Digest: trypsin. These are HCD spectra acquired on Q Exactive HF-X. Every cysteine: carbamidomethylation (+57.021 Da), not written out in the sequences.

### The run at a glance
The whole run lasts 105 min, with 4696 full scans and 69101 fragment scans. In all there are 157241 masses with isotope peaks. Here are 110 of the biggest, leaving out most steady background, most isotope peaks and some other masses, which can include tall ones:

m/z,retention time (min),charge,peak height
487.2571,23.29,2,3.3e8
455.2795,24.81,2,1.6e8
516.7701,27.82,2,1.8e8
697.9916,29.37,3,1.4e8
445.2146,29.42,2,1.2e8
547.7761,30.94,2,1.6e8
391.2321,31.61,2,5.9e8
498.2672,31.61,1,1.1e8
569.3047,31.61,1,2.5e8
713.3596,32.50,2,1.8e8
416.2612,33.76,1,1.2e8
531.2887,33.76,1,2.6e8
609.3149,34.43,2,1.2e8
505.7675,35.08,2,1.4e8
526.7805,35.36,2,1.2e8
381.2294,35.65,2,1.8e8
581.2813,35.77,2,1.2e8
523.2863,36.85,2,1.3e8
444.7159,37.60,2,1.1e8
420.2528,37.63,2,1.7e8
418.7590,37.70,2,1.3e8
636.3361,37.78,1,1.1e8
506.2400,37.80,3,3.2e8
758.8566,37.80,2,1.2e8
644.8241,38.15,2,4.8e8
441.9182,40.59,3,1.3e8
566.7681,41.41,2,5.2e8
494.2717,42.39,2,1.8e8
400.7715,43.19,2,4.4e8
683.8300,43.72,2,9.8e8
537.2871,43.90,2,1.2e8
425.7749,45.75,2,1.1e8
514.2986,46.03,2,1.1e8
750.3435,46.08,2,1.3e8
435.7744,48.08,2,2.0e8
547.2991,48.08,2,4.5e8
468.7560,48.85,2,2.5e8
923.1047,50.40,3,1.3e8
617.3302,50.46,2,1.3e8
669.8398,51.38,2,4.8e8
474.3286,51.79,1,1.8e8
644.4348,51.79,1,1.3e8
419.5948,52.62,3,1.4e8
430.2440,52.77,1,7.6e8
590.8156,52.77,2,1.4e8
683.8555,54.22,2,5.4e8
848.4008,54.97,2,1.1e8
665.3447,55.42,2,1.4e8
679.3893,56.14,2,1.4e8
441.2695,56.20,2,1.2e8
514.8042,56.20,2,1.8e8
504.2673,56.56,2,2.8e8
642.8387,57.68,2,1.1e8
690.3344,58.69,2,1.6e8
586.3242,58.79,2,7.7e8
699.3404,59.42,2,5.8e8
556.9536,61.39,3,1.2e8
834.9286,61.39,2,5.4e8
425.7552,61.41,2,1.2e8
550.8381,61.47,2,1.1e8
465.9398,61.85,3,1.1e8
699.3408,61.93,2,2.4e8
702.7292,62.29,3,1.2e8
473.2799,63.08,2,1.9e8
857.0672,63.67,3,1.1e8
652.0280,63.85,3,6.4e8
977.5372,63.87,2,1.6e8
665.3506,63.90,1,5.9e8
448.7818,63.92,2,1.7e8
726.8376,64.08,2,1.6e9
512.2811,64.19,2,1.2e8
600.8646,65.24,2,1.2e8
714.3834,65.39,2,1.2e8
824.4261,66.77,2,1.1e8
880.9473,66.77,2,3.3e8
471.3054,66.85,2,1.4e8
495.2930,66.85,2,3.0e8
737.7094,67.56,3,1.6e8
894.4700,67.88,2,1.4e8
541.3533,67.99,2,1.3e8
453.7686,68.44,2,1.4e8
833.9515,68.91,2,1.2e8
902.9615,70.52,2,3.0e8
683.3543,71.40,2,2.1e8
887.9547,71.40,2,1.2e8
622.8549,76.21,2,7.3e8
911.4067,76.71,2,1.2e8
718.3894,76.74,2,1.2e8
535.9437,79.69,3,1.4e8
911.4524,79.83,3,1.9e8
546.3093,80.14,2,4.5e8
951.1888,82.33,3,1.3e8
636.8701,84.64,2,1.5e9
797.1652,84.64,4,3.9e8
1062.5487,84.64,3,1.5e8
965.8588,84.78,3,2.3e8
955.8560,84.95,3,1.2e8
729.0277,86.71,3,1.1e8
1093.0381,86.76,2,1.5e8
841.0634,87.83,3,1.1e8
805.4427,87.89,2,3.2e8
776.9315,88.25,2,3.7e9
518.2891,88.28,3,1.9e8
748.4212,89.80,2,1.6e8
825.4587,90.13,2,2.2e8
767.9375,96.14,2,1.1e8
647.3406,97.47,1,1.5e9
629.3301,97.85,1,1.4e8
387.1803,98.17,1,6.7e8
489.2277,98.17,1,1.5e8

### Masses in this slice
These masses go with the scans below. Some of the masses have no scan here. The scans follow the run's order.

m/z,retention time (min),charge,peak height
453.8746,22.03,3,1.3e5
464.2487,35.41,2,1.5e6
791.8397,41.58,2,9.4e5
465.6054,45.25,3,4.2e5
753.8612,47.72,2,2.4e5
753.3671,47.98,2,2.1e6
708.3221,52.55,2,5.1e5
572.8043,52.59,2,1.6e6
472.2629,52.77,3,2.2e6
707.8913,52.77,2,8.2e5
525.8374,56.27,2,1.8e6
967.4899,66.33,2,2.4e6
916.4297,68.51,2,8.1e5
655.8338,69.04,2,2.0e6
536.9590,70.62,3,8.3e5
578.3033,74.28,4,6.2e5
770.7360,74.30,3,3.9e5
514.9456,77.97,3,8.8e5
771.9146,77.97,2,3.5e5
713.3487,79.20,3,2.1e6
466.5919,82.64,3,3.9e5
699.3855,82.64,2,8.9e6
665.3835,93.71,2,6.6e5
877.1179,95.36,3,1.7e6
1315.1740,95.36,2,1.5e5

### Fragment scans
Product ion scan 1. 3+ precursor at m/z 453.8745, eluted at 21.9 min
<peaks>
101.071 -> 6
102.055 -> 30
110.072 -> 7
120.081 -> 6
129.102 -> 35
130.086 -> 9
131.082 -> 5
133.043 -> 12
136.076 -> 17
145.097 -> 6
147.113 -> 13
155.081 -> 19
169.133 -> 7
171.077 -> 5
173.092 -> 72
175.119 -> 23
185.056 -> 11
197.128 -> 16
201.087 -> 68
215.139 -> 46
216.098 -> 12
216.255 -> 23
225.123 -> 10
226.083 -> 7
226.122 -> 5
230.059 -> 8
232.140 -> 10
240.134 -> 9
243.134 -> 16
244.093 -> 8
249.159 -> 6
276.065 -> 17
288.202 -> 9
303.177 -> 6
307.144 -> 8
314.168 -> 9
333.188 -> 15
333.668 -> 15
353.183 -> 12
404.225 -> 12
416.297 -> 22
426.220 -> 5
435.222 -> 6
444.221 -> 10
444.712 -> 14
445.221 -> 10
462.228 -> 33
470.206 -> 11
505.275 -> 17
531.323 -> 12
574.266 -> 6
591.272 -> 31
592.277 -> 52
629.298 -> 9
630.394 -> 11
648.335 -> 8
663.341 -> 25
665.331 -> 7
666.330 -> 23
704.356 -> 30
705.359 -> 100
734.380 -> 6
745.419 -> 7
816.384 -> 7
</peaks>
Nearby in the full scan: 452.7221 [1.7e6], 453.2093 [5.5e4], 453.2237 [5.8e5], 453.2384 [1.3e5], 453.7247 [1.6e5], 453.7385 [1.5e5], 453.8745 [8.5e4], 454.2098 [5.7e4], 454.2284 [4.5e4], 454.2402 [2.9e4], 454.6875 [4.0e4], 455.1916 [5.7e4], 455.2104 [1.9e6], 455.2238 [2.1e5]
Candidates:
* TGRYNLCAEM(ox)K via the M+1 peak, probability 0.40
What each peak is: Imm-E 102.055 | y1-H2O 129.102 | y1-NH3 130.086 | a2 131.082 | Imm-C(cam) 133.043 | Imm-Y 136.076 | y1 147.113 | b6²⁺ 353.183 | b5-H2O 574.266 | b5 592.277 | b6 705.359

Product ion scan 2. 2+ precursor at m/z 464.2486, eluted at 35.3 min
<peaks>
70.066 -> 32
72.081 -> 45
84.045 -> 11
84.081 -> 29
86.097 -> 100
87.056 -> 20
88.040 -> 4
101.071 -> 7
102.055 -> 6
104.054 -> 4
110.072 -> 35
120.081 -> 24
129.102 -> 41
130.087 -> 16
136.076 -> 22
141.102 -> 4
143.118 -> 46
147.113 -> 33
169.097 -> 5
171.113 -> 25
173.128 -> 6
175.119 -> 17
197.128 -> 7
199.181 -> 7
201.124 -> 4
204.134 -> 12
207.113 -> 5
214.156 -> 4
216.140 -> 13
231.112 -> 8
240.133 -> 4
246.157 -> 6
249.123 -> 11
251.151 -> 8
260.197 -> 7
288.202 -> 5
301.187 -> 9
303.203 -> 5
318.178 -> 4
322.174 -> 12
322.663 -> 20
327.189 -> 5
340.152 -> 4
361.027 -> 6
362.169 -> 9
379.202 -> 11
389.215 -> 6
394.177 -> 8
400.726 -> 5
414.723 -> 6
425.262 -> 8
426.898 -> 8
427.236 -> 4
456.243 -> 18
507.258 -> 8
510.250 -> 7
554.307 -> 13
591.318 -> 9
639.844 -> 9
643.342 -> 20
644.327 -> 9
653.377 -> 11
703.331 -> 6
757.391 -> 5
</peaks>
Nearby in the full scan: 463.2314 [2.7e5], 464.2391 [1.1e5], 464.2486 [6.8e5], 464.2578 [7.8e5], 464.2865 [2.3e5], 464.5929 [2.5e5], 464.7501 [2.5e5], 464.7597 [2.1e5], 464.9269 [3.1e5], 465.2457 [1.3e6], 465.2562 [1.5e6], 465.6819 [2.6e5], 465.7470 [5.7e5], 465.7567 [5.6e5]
Candidates:
* GLNPGDAVGK, probability 0.99
What each peak is: Imm-P 70.066 | Imm-V 72.081 | Imm-K-NH3 84.081 | Imm-L/I 86.097 | Imm-N 87.056 | Imm-D 88.040 | y1-H2O 129.102 | y1-NH3 130.087 | a2 143.118 | y1 147.113 | b2 171.113 | y2 204.134 | y3 303.203 | y7²⁺ 322.174 | y7 643.342 | y8 757.391

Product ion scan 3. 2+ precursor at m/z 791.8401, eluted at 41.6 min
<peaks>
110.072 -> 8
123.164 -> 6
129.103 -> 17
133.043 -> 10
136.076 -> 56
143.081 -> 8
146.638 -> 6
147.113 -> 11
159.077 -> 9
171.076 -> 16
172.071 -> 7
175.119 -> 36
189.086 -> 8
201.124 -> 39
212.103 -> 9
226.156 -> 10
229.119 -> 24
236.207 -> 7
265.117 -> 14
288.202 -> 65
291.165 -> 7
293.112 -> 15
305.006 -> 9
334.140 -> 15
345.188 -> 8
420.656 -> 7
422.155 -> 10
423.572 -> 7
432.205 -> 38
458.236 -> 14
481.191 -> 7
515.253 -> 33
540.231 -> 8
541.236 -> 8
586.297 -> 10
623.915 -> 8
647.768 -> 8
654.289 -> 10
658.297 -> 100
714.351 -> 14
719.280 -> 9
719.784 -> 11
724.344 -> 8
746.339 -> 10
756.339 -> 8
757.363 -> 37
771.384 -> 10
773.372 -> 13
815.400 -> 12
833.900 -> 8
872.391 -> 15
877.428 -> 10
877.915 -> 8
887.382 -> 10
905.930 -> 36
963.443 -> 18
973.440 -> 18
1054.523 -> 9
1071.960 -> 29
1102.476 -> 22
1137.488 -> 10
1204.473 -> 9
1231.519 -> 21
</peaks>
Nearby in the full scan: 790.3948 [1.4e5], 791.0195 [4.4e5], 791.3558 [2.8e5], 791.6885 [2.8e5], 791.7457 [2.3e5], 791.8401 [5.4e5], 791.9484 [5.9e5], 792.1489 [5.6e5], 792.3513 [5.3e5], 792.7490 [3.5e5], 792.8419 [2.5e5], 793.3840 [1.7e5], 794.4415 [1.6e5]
Candidates:
* STYEETDVPEPCR, probability 0.99
What each peak is: Imm-C(cam) 133.043 | Imm-Y 136.076 | b2-H2O 171.076 | y1 175.119 | b2 189.086 | b3-H2O 334.140 | internal YEE 422.155 | y3 432.205 | b4 481.191 | y5 658.297 | y6 757.363 | y7 872.391 | y8 973.440 | y9 1102.476 | y10 1231.519

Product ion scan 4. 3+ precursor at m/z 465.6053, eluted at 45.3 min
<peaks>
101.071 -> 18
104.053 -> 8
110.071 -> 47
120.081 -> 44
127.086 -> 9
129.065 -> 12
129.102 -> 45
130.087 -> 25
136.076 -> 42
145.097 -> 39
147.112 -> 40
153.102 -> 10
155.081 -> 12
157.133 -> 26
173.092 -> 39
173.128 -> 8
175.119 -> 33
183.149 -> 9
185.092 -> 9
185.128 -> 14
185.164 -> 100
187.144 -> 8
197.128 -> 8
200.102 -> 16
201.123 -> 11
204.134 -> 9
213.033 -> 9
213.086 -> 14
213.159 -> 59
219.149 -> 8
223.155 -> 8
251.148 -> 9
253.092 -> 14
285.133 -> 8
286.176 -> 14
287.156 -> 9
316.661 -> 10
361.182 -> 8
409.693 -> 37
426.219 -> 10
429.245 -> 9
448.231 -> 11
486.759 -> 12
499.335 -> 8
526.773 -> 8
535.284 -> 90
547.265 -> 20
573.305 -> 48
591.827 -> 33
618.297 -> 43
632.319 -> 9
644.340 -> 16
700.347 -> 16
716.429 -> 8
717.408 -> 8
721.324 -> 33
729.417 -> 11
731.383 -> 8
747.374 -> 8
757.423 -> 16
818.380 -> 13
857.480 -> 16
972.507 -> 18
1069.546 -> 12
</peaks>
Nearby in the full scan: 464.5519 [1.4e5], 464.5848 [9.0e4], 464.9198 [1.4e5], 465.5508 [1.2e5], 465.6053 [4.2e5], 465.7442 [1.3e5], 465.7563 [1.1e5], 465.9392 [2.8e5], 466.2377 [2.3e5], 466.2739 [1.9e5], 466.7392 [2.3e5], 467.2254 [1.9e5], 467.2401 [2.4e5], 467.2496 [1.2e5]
Candidates:
* IVLPDQTERPVK, probability 0.99
What each peak is: Imm-Q 101.071 | y1-H2O 129.102 | y1-NH3 130.087 | y1 147.112 | a2 185.164 | b2 213.159 | y7²⁺ 429.245 | y8²⁺ 486.759 | y4 499.335 | y9-NH3²⁺ 526.773 | y9²⁺ 535.284 | y10²⁺ 591.827 | y6 729.417 | y7 857.480 | y8 972.507

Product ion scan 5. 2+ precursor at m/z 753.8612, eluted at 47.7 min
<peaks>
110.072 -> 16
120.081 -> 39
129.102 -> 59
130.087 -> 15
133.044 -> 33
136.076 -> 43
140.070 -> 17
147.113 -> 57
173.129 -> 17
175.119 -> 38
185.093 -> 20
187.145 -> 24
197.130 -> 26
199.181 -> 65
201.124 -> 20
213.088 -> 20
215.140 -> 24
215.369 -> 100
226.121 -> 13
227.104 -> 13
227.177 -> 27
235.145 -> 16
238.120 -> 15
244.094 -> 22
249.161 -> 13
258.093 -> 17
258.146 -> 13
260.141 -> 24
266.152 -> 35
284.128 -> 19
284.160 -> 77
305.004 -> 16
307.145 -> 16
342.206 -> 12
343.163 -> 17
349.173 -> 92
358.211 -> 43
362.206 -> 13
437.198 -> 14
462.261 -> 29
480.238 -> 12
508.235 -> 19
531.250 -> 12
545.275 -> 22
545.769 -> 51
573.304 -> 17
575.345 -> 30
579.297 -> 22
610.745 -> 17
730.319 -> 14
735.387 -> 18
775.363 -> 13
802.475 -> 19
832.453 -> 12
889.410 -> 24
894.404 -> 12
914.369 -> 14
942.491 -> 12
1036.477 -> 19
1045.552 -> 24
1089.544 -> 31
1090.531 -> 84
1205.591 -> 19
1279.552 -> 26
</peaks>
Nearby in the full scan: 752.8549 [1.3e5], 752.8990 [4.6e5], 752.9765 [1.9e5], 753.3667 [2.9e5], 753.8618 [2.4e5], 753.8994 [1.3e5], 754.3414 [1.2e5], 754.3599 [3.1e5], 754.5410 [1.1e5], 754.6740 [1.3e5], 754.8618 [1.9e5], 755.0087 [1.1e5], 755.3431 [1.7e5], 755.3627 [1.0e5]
Candidates:
* ILDQFNSDTNPNK via the M+1 peak, probability 0.75
* ILDQ(deam)FNSDTNPNK, probability 0.15
A deamidated peptide is hard to tell from a heavier isotope of the unmodified one.
What each peak is under the best match: Imm-F 120.081 | y1-H2O 129.102 | y1-NH3 130.087 | y1 147.113 | a2 199.181 | b2 227.177 | b3 342.206 | y3 358.211 | y5 573.304 | y7 775.363 | y8 889.410 | y9 1036.477 | y11 1279.552

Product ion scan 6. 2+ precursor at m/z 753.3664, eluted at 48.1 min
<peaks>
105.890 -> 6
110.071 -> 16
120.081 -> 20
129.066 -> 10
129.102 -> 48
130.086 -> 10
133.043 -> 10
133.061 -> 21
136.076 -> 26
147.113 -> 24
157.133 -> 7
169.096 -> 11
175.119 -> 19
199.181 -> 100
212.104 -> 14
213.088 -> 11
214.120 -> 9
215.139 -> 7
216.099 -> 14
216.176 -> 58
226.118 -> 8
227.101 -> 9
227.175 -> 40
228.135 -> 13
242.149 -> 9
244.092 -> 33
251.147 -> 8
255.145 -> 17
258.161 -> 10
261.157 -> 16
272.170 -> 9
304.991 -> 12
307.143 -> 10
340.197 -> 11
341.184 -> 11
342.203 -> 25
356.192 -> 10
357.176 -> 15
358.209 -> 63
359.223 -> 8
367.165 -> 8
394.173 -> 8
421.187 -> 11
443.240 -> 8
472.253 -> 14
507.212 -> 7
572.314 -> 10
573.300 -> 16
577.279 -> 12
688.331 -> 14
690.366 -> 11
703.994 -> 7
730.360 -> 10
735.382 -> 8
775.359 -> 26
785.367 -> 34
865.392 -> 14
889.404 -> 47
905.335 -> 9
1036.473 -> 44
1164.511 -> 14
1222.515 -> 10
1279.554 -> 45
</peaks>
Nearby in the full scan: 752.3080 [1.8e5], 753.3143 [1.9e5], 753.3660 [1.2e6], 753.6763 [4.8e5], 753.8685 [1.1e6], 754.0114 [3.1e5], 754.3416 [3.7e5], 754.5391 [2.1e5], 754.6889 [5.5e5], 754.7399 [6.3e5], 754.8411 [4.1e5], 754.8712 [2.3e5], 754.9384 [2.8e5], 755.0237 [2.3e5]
Candidates:
* ILDQFNSDTNPNK, probability 0.99
What each peak is: Imm-F 120.081 | y1-H2O 129.102 | y1-NH3 130.086 | y1 147.113 | a2 199.181 | internal NP 212.104 | internal TN 216.099 | b2 227.175 | internal DQ 244.092 | y2 261.157 | y3-H2O 340.197 | y3-NH3 341.184 | b3 342.203 | internal LDQ 357.176 | y3 358.209 | y4 472.253 | y5 573.300 | y6 688.331 | y7 775.359 | y8 889.404 | y9 1036.473 | y11 1279.554

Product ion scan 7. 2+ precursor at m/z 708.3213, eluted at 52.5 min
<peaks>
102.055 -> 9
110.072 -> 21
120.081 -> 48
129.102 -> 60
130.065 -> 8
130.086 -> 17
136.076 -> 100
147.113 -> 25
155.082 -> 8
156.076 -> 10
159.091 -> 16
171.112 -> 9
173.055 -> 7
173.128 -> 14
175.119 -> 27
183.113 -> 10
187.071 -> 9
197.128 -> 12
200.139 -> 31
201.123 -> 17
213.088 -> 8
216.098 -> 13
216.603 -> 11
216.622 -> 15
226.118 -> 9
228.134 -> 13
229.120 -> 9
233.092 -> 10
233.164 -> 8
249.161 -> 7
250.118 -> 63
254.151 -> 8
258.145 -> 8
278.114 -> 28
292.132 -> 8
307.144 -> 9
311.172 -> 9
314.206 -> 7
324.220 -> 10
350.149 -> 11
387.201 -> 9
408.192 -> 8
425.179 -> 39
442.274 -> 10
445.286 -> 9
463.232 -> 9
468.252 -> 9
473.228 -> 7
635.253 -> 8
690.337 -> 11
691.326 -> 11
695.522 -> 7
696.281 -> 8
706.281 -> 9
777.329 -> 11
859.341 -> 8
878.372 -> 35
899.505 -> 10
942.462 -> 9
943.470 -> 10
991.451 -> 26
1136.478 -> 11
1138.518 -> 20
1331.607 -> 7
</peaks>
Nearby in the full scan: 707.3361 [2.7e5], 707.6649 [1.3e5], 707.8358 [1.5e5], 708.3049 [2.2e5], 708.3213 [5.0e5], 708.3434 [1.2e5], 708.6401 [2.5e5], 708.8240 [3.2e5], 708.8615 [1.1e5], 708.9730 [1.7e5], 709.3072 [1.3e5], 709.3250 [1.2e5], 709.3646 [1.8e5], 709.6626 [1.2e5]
Candidates:
* NYFITAADEDEK, probability 0.99
What each peak is: Imm-E 102.055 | Imm-F 120.081 | y1-H2O 129.102 | y1-NH3 130.086 | Imm-Y 136.076 | y1 147.113 | internal AD 187.071 | a2 250.118 | y2-H2O 258.145 | b2 278.114 | b3 425.179 | y5 635.253 | y6 706.281 | y7 777.329 | y8 878.372 | y9 991.451 | y10 1138.518

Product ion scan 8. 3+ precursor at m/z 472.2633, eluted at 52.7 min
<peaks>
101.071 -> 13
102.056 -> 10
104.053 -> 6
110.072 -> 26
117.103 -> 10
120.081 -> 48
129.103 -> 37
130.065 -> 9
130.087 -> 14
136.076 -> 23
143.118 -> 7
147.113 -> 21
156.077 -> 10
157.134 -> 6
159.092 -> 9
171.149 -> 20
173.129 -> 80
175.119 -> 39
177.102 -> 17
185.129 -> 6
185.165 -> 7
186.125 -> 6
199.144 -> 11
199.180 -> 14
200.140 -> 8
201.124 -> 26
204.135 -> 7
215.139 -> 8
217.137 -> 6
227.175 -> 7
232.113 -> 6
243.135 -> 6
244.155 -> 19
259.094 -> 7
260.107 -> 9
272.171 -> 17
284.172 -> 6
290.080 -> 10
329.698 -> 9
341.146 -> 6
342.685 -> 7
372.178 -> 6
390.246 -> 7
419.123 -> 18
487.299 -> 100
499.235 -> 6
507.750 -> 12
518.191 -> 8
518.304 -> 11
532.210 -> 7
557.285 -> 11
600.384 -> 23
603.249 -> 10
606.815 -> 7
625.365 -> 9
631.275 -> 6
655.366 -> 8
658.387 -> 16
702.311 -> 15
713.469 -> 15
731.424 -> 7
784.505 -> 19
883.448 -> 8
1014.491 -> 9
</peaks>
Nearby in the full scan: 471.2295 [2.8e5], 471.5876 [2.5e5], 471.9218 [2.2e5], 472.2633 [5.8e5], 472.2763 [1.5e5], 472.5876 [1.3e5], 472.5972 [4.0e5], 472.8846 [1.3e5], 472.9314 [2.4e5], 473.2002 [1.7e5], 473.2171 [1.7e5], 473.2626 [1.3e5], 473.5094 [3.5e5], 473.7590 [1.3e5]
Candidates:
* VCEEIAIIPSKR, probability 0.99
What each peak is: Imm-E 102.056 | y1 175.119 | a2 232.113 | y4²⁺ 244.155 | b2 260.107 | internal EEI 372.178 | y3 390.246 | internal CEE 419.123 | y4 487.299 | b4 518.191 | internal CEEI 532.210 | y5 600.384 | b5 631.275 | b6 702.311 | y6 713.469 | y7 784.505

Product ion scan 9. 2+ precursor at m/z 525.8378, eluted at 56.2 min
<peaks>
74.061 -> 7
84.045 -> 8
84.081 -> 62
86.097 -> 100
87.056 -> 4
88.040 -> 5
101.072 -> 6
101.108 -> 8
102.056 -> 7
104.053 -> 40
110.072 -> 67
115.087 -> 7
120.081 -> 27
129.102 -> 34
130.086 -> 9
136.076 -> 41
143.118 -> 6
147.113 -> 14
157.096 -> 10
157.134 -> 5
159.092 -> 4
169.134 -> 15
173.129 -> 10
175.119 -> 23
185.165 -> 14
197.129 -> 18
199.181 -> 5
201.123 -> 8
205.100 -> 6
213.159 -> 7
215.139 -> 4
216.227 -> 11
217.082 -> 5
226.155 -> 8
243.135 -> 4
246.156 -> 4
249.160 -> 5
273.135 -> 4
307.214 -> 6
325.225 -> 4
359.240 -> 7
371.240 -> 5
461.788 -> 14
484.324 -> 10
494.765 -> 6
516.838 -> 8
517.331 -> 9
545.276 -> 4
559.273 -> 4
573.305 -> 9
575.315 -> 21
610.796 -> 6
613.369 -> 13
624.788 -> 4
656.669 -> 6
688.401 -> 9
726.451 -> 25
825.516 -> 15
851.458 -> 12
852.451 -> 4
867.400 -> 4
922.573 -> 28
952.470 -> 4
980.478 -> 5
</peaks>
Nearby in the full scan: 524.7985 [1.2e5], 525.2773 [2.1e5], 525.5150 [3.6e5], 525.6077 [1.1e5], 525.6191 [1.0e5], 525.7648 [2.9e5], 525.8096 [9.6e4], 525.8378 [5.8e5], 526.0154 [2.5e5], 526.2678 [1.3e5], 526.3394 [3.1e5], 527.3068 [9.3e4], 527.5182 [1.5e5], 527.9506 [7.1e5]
Candidates:
* KPVIELPVR, probability 0.99
What each peak is: Imm-E-H2O 84.045 | Imm-K-NH3 84.081 | Imm-L/I 86.097 | a1 101.108 | Imm-E 102.056 | y1 175.119 | b2 226.155 | b3-H2O 307.214 | b3 325.225 | y3 371.240 | y8²⁺ 461.788 | y4 484.324 | y5 613.369 | y6 726.451 | y7 825.516 | y8 922.573
Probably mixed in: MDTIRDEHLHYISELAR (4+), giving y2 246.156 | y3 359.240 | y5 575.315 | y6 688.401 | y7 851.458

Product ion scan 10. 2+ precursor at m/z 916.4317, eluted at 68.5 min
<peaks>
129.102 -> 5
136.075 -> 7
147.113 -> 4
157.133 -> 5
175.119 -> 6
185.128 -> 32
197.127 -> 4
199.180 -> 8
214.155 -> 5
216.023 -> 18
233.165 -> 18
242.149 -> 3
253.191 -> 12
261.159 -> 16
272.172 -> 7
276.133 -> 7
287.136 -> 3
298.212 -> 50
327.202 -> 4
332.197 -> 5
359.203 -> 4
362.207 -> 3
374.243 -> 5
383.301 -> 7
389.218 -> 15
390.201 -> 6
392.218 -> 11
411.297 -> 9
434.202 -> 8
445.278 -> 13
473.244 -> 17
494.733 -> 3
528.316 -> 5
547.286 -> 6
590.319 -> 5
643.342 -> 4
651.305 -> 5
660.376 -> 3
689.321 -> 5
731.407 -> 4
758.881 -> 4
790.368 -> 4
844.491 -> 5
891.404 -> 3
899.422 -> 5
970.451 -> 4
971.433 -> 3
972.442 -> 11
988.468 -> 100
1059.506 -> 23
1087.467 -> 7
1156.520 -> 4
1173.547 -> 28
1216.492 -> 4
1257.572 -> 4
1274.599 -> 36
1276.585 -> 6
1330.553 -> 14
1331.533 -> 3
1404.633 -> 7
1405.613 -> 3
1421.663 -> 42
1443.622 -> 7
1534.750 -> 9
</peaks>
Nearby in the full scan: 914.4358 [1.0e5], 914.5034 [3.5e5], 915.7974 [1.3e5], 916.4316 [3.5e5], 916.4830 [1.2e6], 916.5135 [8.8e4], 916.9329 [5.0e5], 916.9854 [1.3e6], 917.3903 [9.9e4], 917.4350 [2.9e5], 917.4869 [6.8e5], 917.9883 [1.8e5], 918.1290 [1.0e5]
Candidates: unassigned

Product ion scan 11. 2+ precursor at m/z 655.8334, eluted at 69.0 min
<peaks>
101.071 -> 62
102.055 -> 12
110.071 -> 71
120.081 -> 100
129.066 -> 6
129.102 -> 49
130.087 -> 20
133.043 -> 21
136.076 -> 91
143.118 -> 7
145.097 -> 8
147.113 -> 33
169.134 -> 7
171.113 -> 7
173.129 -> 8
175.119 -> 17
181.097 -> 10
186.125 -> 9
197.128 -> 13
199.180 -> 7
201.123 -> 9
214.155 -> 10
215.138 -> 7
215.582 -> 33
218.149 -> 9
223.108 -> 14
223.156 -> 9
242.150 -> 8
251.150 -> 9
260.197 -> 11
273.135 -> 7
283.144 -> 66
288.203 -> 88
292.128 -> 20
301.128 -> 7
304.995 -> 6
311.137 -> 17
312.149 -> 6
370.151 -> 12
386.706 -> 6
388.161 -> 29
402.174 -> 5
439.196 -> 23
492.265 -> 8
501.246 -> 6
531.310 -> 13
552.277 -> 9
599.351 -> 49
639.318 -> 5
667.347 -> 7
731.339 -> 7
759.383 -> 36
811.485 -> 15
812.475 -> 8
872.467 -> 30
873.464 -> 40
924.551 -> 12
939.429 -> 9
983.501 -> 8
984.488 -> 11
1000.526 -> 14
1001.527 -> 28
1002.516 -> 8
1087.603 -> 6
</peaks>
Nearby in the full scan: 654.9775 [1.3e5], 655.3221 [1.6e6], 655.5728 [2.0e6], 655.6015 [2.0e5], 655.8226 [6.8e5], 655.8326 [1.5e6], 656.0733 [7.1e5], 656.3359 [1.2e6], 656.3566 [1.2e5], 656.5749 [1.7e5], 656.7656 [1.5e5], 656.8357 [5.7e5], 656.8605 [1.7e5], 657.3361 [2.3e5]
Candidates:
* FYQLCPVDLR, probability 0.99
What each peak is: Imm-Q 101.071 | Imm-F 120.081 | Imm-C(cam) 133.043 | Imm-Y 136.076 | internal PV-CO 169.134 | y1 175.119 | internal PV 197.128 | internal QL-CO 214.155 | internal QL 242.150 | a2 283.144 | y2 288.203 | internal YQ 292.128 | b2 311.137 | b3 439.196 | b4 552.277 | y5 599.351 | y6 759.383 | y7 872.467 | y8-NH3 983.501 | y8 1000.526

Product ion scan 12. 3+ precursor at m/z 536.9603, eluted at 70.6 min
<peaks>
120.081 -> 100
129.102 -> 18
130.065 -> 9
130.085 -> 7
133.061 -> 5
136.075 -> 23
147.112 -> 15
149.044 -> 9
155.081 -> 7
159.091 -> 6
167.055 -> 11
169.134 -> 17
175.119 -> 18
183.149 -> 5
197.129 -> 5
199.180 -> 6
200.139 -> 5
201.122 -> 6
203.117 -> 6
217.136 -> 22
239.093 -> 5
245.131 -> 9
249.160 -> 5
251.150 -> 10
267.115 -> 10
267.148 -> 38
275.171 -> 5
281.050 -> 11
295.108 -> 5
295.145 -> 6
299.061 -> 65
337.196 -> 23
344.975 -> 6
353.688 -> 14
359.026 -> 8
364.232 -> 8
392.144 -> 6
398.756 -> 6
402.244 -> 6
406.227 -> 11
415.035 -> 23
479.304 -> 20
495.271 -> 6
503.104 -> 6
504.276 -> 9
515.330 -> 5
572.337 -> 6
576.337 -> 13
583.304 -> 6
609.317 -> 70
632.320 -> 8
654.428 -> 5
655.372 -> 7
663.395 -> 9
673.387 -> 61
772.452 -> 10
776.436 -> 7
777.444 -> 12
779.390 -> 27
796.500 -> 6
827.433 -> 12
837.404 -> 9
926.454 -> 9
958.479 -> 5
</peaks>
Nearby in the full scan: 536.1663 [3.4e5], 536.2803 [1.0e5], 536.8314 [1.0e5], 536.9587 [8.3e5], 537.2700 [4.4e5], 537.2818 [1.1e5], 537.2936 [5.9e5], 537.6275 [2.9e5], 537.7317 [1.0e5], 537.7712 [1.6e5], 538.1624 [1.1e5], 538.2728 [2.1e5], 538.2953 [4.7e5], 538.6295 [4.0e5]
Candidates:
* IHLMNPMVPGLTGTK, probability 0.99
What each peak is: y1-H2O 129.102 | y1-NH3 130.085 | y1 147.112 | b2 251.150 | y7²⁺ 337.196 | b6²⁺ 353.688 | b3 364.232 | y4 406.227 | b4 495.271 | y6 576.337 | b5 609.317 | y7-H2O 655.372 | y7 673.387 | y8 772.452 | b7 837.404

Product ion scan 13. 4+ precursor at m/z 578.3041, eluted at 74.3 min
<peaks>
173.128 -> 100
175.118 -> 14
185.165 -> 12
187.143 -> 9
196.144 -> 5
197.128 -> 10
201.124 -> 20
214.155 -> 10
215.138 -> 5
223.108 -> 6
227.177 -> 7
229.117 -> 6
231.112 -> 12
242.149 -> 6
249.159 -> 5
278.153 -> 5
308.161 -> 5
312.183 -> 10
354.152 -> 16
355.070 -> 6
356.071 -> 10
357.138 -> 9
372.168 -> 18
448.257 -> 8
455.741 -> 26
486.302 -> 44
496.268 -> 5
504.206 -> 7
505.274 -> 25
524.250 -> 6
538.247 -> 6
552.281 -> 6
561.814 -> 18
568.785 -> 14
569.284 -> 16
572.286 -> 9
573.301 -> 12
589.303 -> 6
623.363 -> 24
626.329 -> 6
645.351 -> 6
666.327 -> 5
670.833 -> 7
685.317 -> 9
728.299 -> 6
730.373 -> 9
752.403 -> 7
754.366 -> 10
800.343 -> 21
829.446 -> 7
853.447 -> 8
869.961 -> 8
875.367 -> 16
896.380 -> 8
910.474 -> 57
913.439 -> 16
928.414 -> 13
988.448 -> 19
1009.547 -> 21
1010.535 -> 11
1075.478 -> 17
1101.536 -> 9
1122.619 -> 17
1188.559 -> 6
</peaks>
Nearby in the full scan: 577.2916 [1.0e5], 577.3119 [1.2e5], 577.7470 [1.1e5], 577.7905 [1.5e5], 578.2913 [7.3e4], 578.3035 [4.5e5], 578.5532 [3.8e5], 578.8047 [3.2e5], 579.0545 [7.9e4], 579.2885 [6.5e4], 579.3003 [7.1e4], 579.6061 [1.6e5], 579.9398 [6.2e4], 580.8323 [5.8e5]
Candidates:
* SLSFHPSGDFLLVGTEHPTIR, probability 0.99
What each peak is: a2 173.128 | y1 175.118 | internal TI-CO 187.143 | internal TI-H2O 197.128 | b2 201.124 | internal TI 215.138 | internal LL 227.177 | y5²⁺ 312.183 | internal PSGD 357.138 | internal SFH 372.168 | y8²⁺ 455.741 | y4 486.302 | y9-H2O²⁺ 496.268 | internal PSGDF 504.206 | y9²⁺ 505.274 | b10²⁺ 538.247 | y10²⁺ 561.814 | b5 572.286 | y5 623.363 | y6 752.403 | y7 853.447 | y16²⁺ 869.961 | y8 910.474 | b9 928.414 | y9 1009.547 | b10 1075.478 | y10 1122.619 | b11 1188.559

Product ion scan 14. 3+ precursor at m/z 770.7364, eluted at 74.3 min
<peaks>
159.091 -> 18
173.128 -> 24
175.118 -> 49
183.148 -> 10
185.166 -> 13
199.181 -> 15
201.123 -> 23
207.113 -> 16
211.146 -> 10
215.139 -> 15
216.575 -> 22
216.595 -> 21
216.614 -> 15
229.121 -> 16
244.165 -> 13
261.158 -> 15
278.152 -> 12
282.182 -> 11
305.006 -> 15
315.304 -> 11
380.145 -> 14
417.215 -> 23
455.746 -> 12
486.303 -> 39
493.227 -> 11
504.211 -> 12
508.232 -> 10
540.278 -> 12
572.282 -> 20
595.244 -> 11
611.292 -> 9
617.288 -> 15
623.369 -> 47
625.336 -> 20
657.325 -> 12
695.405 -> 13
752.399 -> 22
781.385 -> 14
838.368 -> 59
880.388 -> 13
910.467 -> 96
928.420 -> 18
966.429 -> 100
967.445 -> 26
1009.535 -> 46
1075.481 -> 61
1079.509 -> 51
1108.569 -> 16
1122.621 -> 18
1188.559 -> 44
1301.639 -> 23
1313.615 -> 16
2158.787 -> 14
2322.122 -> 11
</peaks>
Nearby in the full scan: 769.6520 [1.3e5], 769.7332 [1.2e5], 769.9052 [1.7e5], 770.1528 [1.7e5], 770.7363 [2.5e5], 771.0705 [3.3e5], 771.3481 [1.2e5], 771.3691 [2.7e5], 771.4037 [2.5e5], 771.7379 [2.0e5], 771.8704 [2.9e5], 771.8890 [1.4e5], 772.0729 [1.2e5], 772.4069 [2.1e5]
Same neutral mass as scan 13, at another charge and at about the same time. The peaks in common include that scan's y1, y4, y5, y6, y8, y8²⁺, y9 and y10.
Candidates:
* SLSFHPSGDFLLVGTEHPTIR, probability 0.99
What each peak is: a2 173.128 | y1 175.118 | b2 201.123 | internal TI 215.139 | internal FL 261.158 | b4-H2O 417.215 | y8²⁺ 455.746 | y4 486.303 | internal PSGDF 504.211 | b5 572.282 | internal PSGDFL 617.288 | y5 623.369 | y6 752.399 | y8 910.467 | b9 928.420 | y9 1009.535 | b10 1075.481 | y10 1122.621 | b11 1188.559 | b12 1301.639

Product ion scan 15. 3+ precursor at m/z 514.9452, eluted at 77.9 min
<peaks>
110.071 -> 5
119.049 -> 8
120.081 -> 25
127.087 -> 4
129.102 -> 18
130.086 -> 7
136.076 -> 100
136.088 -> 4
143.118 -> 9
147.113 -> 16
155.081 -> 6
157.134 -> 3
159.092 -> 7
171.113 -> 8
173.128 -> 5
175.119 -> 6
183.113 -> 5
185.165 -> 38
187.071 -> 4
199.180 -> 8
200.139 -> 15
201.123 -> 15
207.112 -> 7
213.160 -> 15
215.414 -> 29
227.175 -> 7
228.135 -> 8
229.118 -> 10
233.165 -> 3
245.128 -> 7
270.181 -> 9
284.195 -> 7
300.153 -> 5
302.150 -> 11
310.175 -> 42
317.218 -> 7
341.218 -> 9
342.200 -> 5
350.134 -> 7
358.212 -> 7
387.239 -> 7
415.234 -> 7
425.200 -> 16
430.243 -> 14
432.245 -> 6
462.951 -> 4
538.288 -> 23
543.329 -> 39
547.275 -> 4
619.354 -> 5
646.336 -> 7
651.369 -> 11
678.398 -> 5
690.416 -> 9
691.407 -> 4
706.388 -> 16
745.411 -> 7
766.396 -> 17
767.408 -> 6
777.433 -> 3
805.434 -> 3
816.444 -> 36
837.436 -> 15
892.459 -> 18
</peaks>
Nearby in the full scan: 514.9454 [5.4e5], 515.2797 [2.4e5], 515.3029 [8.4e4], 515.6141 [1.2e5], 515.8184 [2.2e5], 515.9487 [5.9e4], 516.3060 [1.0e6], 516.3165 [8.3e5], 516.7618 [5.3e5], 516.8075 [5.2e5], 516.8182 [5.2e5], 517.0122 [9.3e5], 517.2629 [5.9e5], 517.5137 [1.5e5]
Candidates:
* KGPFIYADILDYK, probability 0.99
What each peak is: Imm-F 120.081 | internal GP-CO 127.087 | y1-H2O 129.102 | y1-NH3 130.086 | Imm-Y 136.076 | y1 147.113 | internal GP 155.081 | internal AD 187.071 | internal IL-CO 199.180 | internal DI-CO 201.123 | b4-NH3²⁺ 207.112 | internal IL 227.175 | internal DI 229.118 | internal PF 245.128 | internal ADI 300.153 | internal GPF 302.150 | y2 310.175 | internal DIL 342.200 | internal YAD 350.134 | internal PFI 358.212 | internal GPFI 415.234 | y3 425.200 | b4 430.243 | y4 538.288 | b5 543.329 | y5 651.369 | a6 678.398 | b6 706.388 | y6 766.396 | b7 777.433 | y7 837.436 | b8 892.459

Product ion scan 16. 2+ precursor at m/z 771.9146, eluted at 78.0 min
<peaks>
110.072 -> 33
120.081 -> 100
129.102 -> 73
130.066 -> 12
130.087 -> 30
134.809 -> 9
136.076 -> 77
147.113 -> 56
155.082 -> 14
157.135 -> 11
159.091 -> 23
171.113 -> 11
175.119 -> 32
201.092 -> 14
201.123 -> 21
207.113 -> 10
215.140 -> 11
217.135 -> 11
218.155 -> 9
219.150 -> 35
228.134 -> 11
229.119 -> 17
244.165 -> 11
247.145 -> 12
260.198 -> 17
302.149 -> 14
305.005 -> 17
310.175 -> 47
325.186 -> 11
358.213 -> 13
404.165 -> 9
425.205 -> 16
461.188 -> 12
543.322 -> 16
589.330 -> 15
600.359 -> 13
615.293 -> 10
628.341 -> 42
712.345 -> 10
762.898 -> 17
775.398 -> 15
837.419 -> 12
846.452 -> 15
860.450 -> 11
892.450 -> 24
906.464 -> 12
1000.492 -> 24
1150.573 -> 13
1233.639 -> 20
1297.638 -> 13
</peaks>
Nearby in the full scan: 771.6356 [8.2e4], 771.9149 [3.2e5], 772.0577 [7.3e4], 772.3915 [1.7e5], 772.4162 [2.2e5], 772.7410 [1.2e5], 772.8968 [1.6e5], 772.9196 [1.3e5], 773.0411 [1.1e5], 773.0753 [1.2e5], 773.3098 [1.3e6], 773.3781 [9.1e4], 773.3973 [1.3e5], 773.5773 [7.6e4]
The same neutral mass as scan 15, in a different charge state and at about the same time. The peaks in common include scan 15's b5, b8, y1, y2, y3 and y7.
Candidates:
* KGPFIYADILDYK, probability 0.99
What each peak is: Imm-F 120.081 | y1-H2O 129.102 | y1-NH3 130.087 | Imm-Y 136.076 | y1 147.113 | internal GP 155.082 | internal GPF 302.149 | y2 310.175 | internal PFI 358.213 | y3 425.205 | b5 543.322 | precursor-H2O²⁺ 762.898 | y7 837.419 | b8 892.450 | y8 1000.492 | b11 1233.639

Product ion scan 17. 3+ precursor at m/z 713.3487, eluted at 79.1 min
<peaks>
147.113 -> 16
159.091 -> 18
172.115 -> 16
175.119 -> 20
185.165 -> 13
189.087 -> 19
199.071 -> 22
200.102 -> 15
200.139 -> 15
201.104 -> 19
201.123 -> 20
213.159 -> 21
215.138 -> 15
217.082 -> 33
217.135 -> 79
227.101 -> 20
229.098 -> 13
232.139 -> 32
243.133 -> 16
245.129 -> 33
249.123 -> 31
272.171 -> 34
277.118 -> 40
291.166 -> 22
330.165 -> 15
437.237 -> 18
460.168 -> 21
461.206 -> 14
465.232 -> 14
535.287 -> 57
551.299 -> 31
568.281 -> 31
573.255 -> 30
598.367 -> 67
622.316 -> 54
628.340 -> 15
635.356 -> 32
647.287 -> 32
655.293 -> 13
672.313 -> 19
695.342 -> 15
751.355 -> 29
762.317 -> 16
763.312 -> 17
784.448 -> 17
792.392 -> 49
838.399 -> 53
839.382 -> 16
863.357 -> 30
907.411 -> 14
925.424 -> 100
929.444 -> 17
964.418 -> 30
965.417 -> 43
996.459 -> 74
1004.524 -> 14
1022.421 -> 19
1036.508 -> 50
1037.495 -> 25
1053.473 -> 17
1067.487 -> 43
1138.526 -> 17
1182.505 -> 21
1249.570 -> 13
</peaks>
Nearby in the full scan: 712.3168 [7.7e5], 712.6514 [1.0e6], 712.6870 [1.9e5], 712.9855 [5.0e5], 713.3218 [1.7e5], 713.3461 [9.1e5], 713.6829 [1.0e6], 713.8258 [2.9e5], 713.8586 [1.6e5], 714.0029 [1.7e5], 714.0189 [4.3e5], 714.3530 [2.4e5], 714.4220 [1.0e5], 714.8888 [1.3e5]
Candidates: no peptide assigned

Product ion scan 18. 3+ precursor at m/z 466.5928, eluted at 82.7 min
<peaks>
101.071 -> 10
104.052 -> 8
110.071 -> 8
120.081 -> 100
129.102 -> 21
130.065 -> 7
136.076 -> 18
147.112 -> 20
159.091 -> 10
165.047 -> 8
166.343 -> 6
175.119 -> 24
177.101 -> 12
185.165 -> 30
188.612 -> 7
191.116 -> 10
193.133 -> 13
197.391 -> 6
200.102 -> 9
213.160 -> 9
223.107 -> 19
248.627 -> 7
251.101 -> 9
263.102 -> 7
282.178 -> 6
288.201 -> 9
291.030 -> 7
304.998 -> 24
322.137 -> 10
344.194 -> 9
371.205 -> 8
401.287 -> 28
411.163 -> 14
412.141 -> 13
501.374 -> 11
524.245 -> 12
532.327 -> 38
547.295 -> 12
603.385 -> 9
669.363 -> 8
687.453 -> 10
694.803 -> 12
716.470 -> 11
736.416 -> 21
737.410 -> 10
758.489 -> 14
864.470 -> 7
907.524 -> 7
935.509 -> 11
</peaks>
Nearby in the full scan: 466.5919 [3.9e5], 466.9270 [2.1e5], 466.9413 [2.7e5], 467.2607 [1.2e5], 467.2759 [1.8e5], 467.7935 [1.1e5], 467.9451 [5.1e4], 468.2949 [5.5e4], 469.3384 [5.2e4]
Candidates:
* IVSYAQGFMLLR, probability 0.99
What each peak is: Imm-Q 101.071 | Imm-M 104.052 | Imm-F 120.081 | Imm-Y 136.076 | y1 175.119 | a2 185.165 | internal AQ 200.102 | b2 213.160 | internal SY-CO 223.107 | internal SY 251.101 | b3-H2O 282.178 | y2 288.201 | internal SYA 322.137 | y3 401.287 | y4 532.327 | y6 736.416 | y7 864.470 | y8 935.509

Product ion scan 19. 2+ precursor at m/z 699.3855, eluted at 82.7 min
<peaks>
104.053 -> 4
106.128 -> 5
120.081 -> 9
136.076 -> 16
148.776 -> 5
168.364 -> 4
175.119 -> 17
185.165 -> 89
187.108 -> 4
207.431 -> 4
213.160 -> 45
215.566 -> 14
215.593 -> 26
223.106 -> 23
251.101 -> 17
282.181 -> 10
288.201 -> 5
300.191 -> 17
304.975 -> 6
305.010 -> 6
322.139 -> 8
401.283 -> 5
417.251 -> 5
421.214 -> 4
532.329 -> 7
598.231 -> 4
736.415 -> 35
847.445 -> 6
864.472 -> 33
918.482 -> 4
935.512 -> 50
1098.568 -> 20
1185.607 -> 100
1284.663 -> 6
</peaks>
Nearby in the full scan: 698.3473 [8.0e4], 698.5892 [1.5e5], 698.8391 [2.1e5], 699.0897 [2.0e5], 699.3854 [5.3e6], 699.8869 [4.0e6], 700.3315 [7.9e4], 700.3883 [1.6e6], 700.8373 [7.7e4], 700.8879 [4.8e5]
Same neutral mass as scan 18, at another charge and at about the same time. Recurring here: scan 18's b2, y1, y2, y3, y4, y6, y7 and y8.
Candidates:
* IVSYAQGFMLLR, probability 0.99
What each peak is: Imm-M 104.053 | Imm-F 120.081 | Imm-Y 136.076 | y1 175.119 | a2 185.165 | internal VS 187.108 | b2 213.160 | internal SY-CO 223.106 | internal SY 251.101 | b3-H2O 282.181 | y2 288.201 | b3 300.191 | internal SYA 322.139 | y3 401.283 | y4 532.329 | y6 736.415 | y7-NH3 847.445 | y7 864.472 | y8-NH3 918.482 | y8 935.512 | y9 1098.568 | y10 1185.607 | y11 1284.663

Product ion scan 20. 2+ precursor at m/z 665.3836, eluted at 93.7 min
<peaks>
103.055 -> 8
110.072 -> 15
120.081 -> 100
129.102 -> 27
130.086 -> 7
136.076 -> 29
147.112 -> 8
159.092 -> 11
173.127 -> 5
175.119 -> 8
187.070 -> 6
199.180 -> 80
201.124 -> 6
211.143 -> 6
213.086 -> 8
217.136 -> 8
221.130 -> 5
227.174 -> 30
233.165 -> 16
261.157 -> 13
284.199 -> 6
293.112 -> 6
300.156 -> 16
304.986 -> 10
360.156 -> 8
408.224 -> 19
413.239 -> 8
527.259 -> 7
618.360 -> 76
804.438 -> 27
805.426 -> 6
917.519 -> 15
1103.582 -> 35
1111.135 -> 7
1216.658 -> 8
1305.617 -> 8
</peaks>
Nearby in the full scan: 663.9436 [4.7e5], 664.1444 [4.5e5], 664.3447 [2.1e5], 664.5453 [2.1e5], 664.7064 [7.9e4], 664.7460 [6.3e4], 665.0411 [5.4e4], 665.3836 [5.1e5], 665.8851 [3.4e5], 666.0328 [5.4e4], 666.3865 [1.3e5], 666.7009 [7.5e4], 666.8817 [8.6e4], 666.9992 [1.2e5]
Candidates:
* ILGELWPLFGGK, probability 0.99
What each peak is: Imm-F 120.081 | y1-H2O 129.102 | y1-NH3 130.086 | y1 147.112 | Imm-W 159.092 | internal GE 187.070 | a2 199.180 | internal PL 211.143 | b2 227.174 | y3 261.157 | b3 284.199 | internal LGE 300.156 | y4 408.224 | b4 413.239 | y6 618.360 | y7 804.438 | y8 917.519 | y10 1103.582 | y11 1216.658

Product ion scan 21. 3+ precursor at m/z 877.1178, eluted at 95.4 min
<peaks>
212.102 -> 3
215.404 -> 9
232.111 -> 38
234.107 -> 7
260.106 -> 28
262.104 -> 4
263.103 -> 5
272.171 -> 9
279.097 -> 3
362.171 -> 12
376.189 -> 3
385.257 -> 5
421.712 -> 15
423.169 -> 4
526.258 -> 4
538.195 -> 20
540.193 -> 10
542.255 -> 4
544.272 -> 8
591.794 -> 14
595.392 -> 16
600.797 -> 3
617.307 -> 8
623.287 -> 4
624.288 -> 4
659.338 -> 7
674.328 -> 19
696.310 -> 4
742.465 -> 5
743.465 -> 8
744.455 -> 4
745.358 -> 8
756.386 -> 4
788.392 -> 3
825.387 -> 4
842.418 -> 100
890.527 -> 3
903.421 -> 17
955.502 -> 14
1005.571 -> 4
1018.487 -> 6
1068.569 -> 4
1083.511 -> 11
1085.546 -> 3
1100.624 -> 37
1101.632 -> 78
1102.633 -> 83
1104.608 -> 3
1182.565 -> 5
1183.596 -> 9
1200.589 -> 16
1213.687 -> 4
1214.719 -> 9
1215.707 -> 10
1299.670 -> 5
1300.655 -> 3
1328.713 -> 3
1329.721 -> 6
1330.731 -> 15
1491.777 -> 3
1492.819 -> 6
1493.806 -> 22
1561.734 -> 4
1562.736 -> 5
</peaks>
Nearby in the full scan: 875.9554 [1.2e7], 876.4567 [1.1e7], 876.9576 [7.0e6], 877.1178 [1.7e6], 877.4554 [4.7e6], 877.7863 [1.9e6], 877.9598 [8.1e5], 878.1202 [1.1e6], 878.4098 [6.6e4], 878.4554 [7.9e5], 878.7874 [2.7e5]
Candidates:
* VAGTTNPFDPTVVFDIIPAGPNCVK, probability 0.99
What each peak is: internal VFD 362.171 | internal FDI 376.189 | y8²⁺ 421.712 | b6-H2O 526.258 | b6 544.272 | y5 617.307 | internal PTVVFD 659.338 | y6 674.328 | y7 745.358 | b8 788.392 | y8-NH3 825.387 | y8 842.418 | b9 903.421 | y9 955.502 | b11-H2O 1083.511 | b12 1200.589

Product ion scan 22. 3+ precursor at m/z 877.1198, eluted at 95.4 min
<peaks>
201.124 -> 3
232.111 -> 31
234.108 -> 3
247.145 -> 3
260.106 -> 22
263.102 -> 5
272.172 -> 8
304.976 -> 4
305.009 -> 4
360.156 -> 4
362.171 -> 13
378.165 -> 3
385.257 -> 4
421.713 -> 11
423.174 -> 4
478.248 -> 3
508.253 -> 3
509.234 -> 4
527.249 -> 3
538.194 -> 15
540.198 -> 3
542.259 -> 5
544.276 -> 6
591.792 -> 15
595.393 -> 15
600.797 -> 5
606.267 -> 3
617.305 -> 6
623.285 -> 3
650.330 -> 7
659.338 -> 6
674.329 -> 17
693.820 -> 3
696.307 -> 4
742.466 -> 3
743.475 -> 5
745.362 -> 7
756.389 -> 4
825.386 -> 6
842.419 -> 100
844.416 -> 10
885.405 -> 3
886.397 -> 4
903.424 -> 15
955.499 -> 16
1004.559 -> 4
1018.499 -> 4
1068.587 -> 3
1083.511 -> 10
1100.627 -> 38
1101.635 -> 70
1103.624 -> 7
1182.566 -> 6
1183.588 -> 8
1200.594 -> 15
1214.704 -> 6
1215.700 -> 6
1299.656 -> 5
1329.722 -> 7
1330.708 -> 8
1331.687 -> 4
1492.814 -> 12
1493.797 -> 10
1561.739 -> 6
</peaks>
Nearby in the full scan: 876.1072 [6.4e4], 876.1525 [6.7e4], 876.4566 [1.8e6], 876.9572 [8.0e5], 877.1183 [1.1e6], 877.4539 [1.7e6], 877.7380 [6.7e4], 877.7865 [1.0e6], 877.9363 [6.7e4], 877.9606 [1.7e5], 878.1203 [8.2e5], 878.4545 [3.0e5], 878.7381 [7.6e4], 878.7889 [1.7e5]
Same precursor as scan 21 and at about the same time. Shared peaks include scan 21's b9, b12, y5, y6, y7, y8, y8²⁺ and y9.
Candidates:
* VAGTTNPFDPTVVFDIIPAGPNCVK, probability 0.90
What each peak is: internal PFD 360.156 | internal VFD 362.171 | y8²⁺ 421.713 | y9²⁺ 478.248 | b6-NH3 527.249 | b6 544.276 | y5 617.305 | internal PTVVFD 659.338 | y6 674.329 | y7 745.362 | y14-NH3²⁺ 756.389 | y8-NH3 825.386 | y8 842.419 | b9-H2O 885.405 | b9-NH3 886.397 | b9 903.424 | y9 955.499 | y10 1068.587 | b11-H2O 1083.511 | b12-H2O 1182.566 | b12 1200.594 | b13 1299.656 | y12 1330.708 | b15 1561.739

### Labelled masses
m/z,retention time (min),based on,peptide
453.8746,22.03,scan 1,TGRYNLCAEM(ox)K via the M+1 peak (only a guess)
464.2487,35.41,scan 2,GLNPGDAVGK
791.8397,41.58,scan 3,STYEETDVPEPCR
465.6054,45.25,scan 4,IVLPDQTERPVK
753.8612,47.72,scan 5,ILDQFNSDTNPNK via the M+1 peak (uncertain)
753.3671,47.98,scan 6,ILDQFNSDTNPNK
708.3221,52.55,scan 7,NYFITAADEDEK
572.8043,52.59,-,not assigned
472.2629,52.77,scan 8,VCEEIAIIPSKR
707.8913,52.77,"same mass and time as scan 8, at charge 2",VCEEIAIIPSKR
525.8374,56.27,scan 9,KPVIELPVR
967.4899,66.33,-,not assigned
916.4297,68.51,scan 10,not assigned
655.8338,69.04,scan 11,FYQLCPVDLR
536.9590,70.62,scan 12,IHLMNPMVPGLTGTK
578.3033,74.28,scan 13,SLSFHPSGDFLLVGTEHPTIR
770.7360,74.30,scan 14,SLSFHPSGDFLLVGTEHPTIR
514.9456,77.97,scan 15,KGPFIYADILDYK
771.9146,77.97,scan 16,KGPFIYADILDYK
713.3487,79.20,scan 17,not assigned
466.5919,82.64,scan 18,IVSYAQGFMLLR
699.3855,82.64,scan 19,IVSYAQGFMLLR
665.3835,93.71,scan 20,ILGELWPLFGGK
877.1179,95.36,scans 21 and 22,VAGTTNPFDPTVVFDIIPAGPNCVK
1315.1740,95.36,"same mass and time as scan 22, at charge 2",VAGTTNPFDPTVVFDIIPAGPNCVK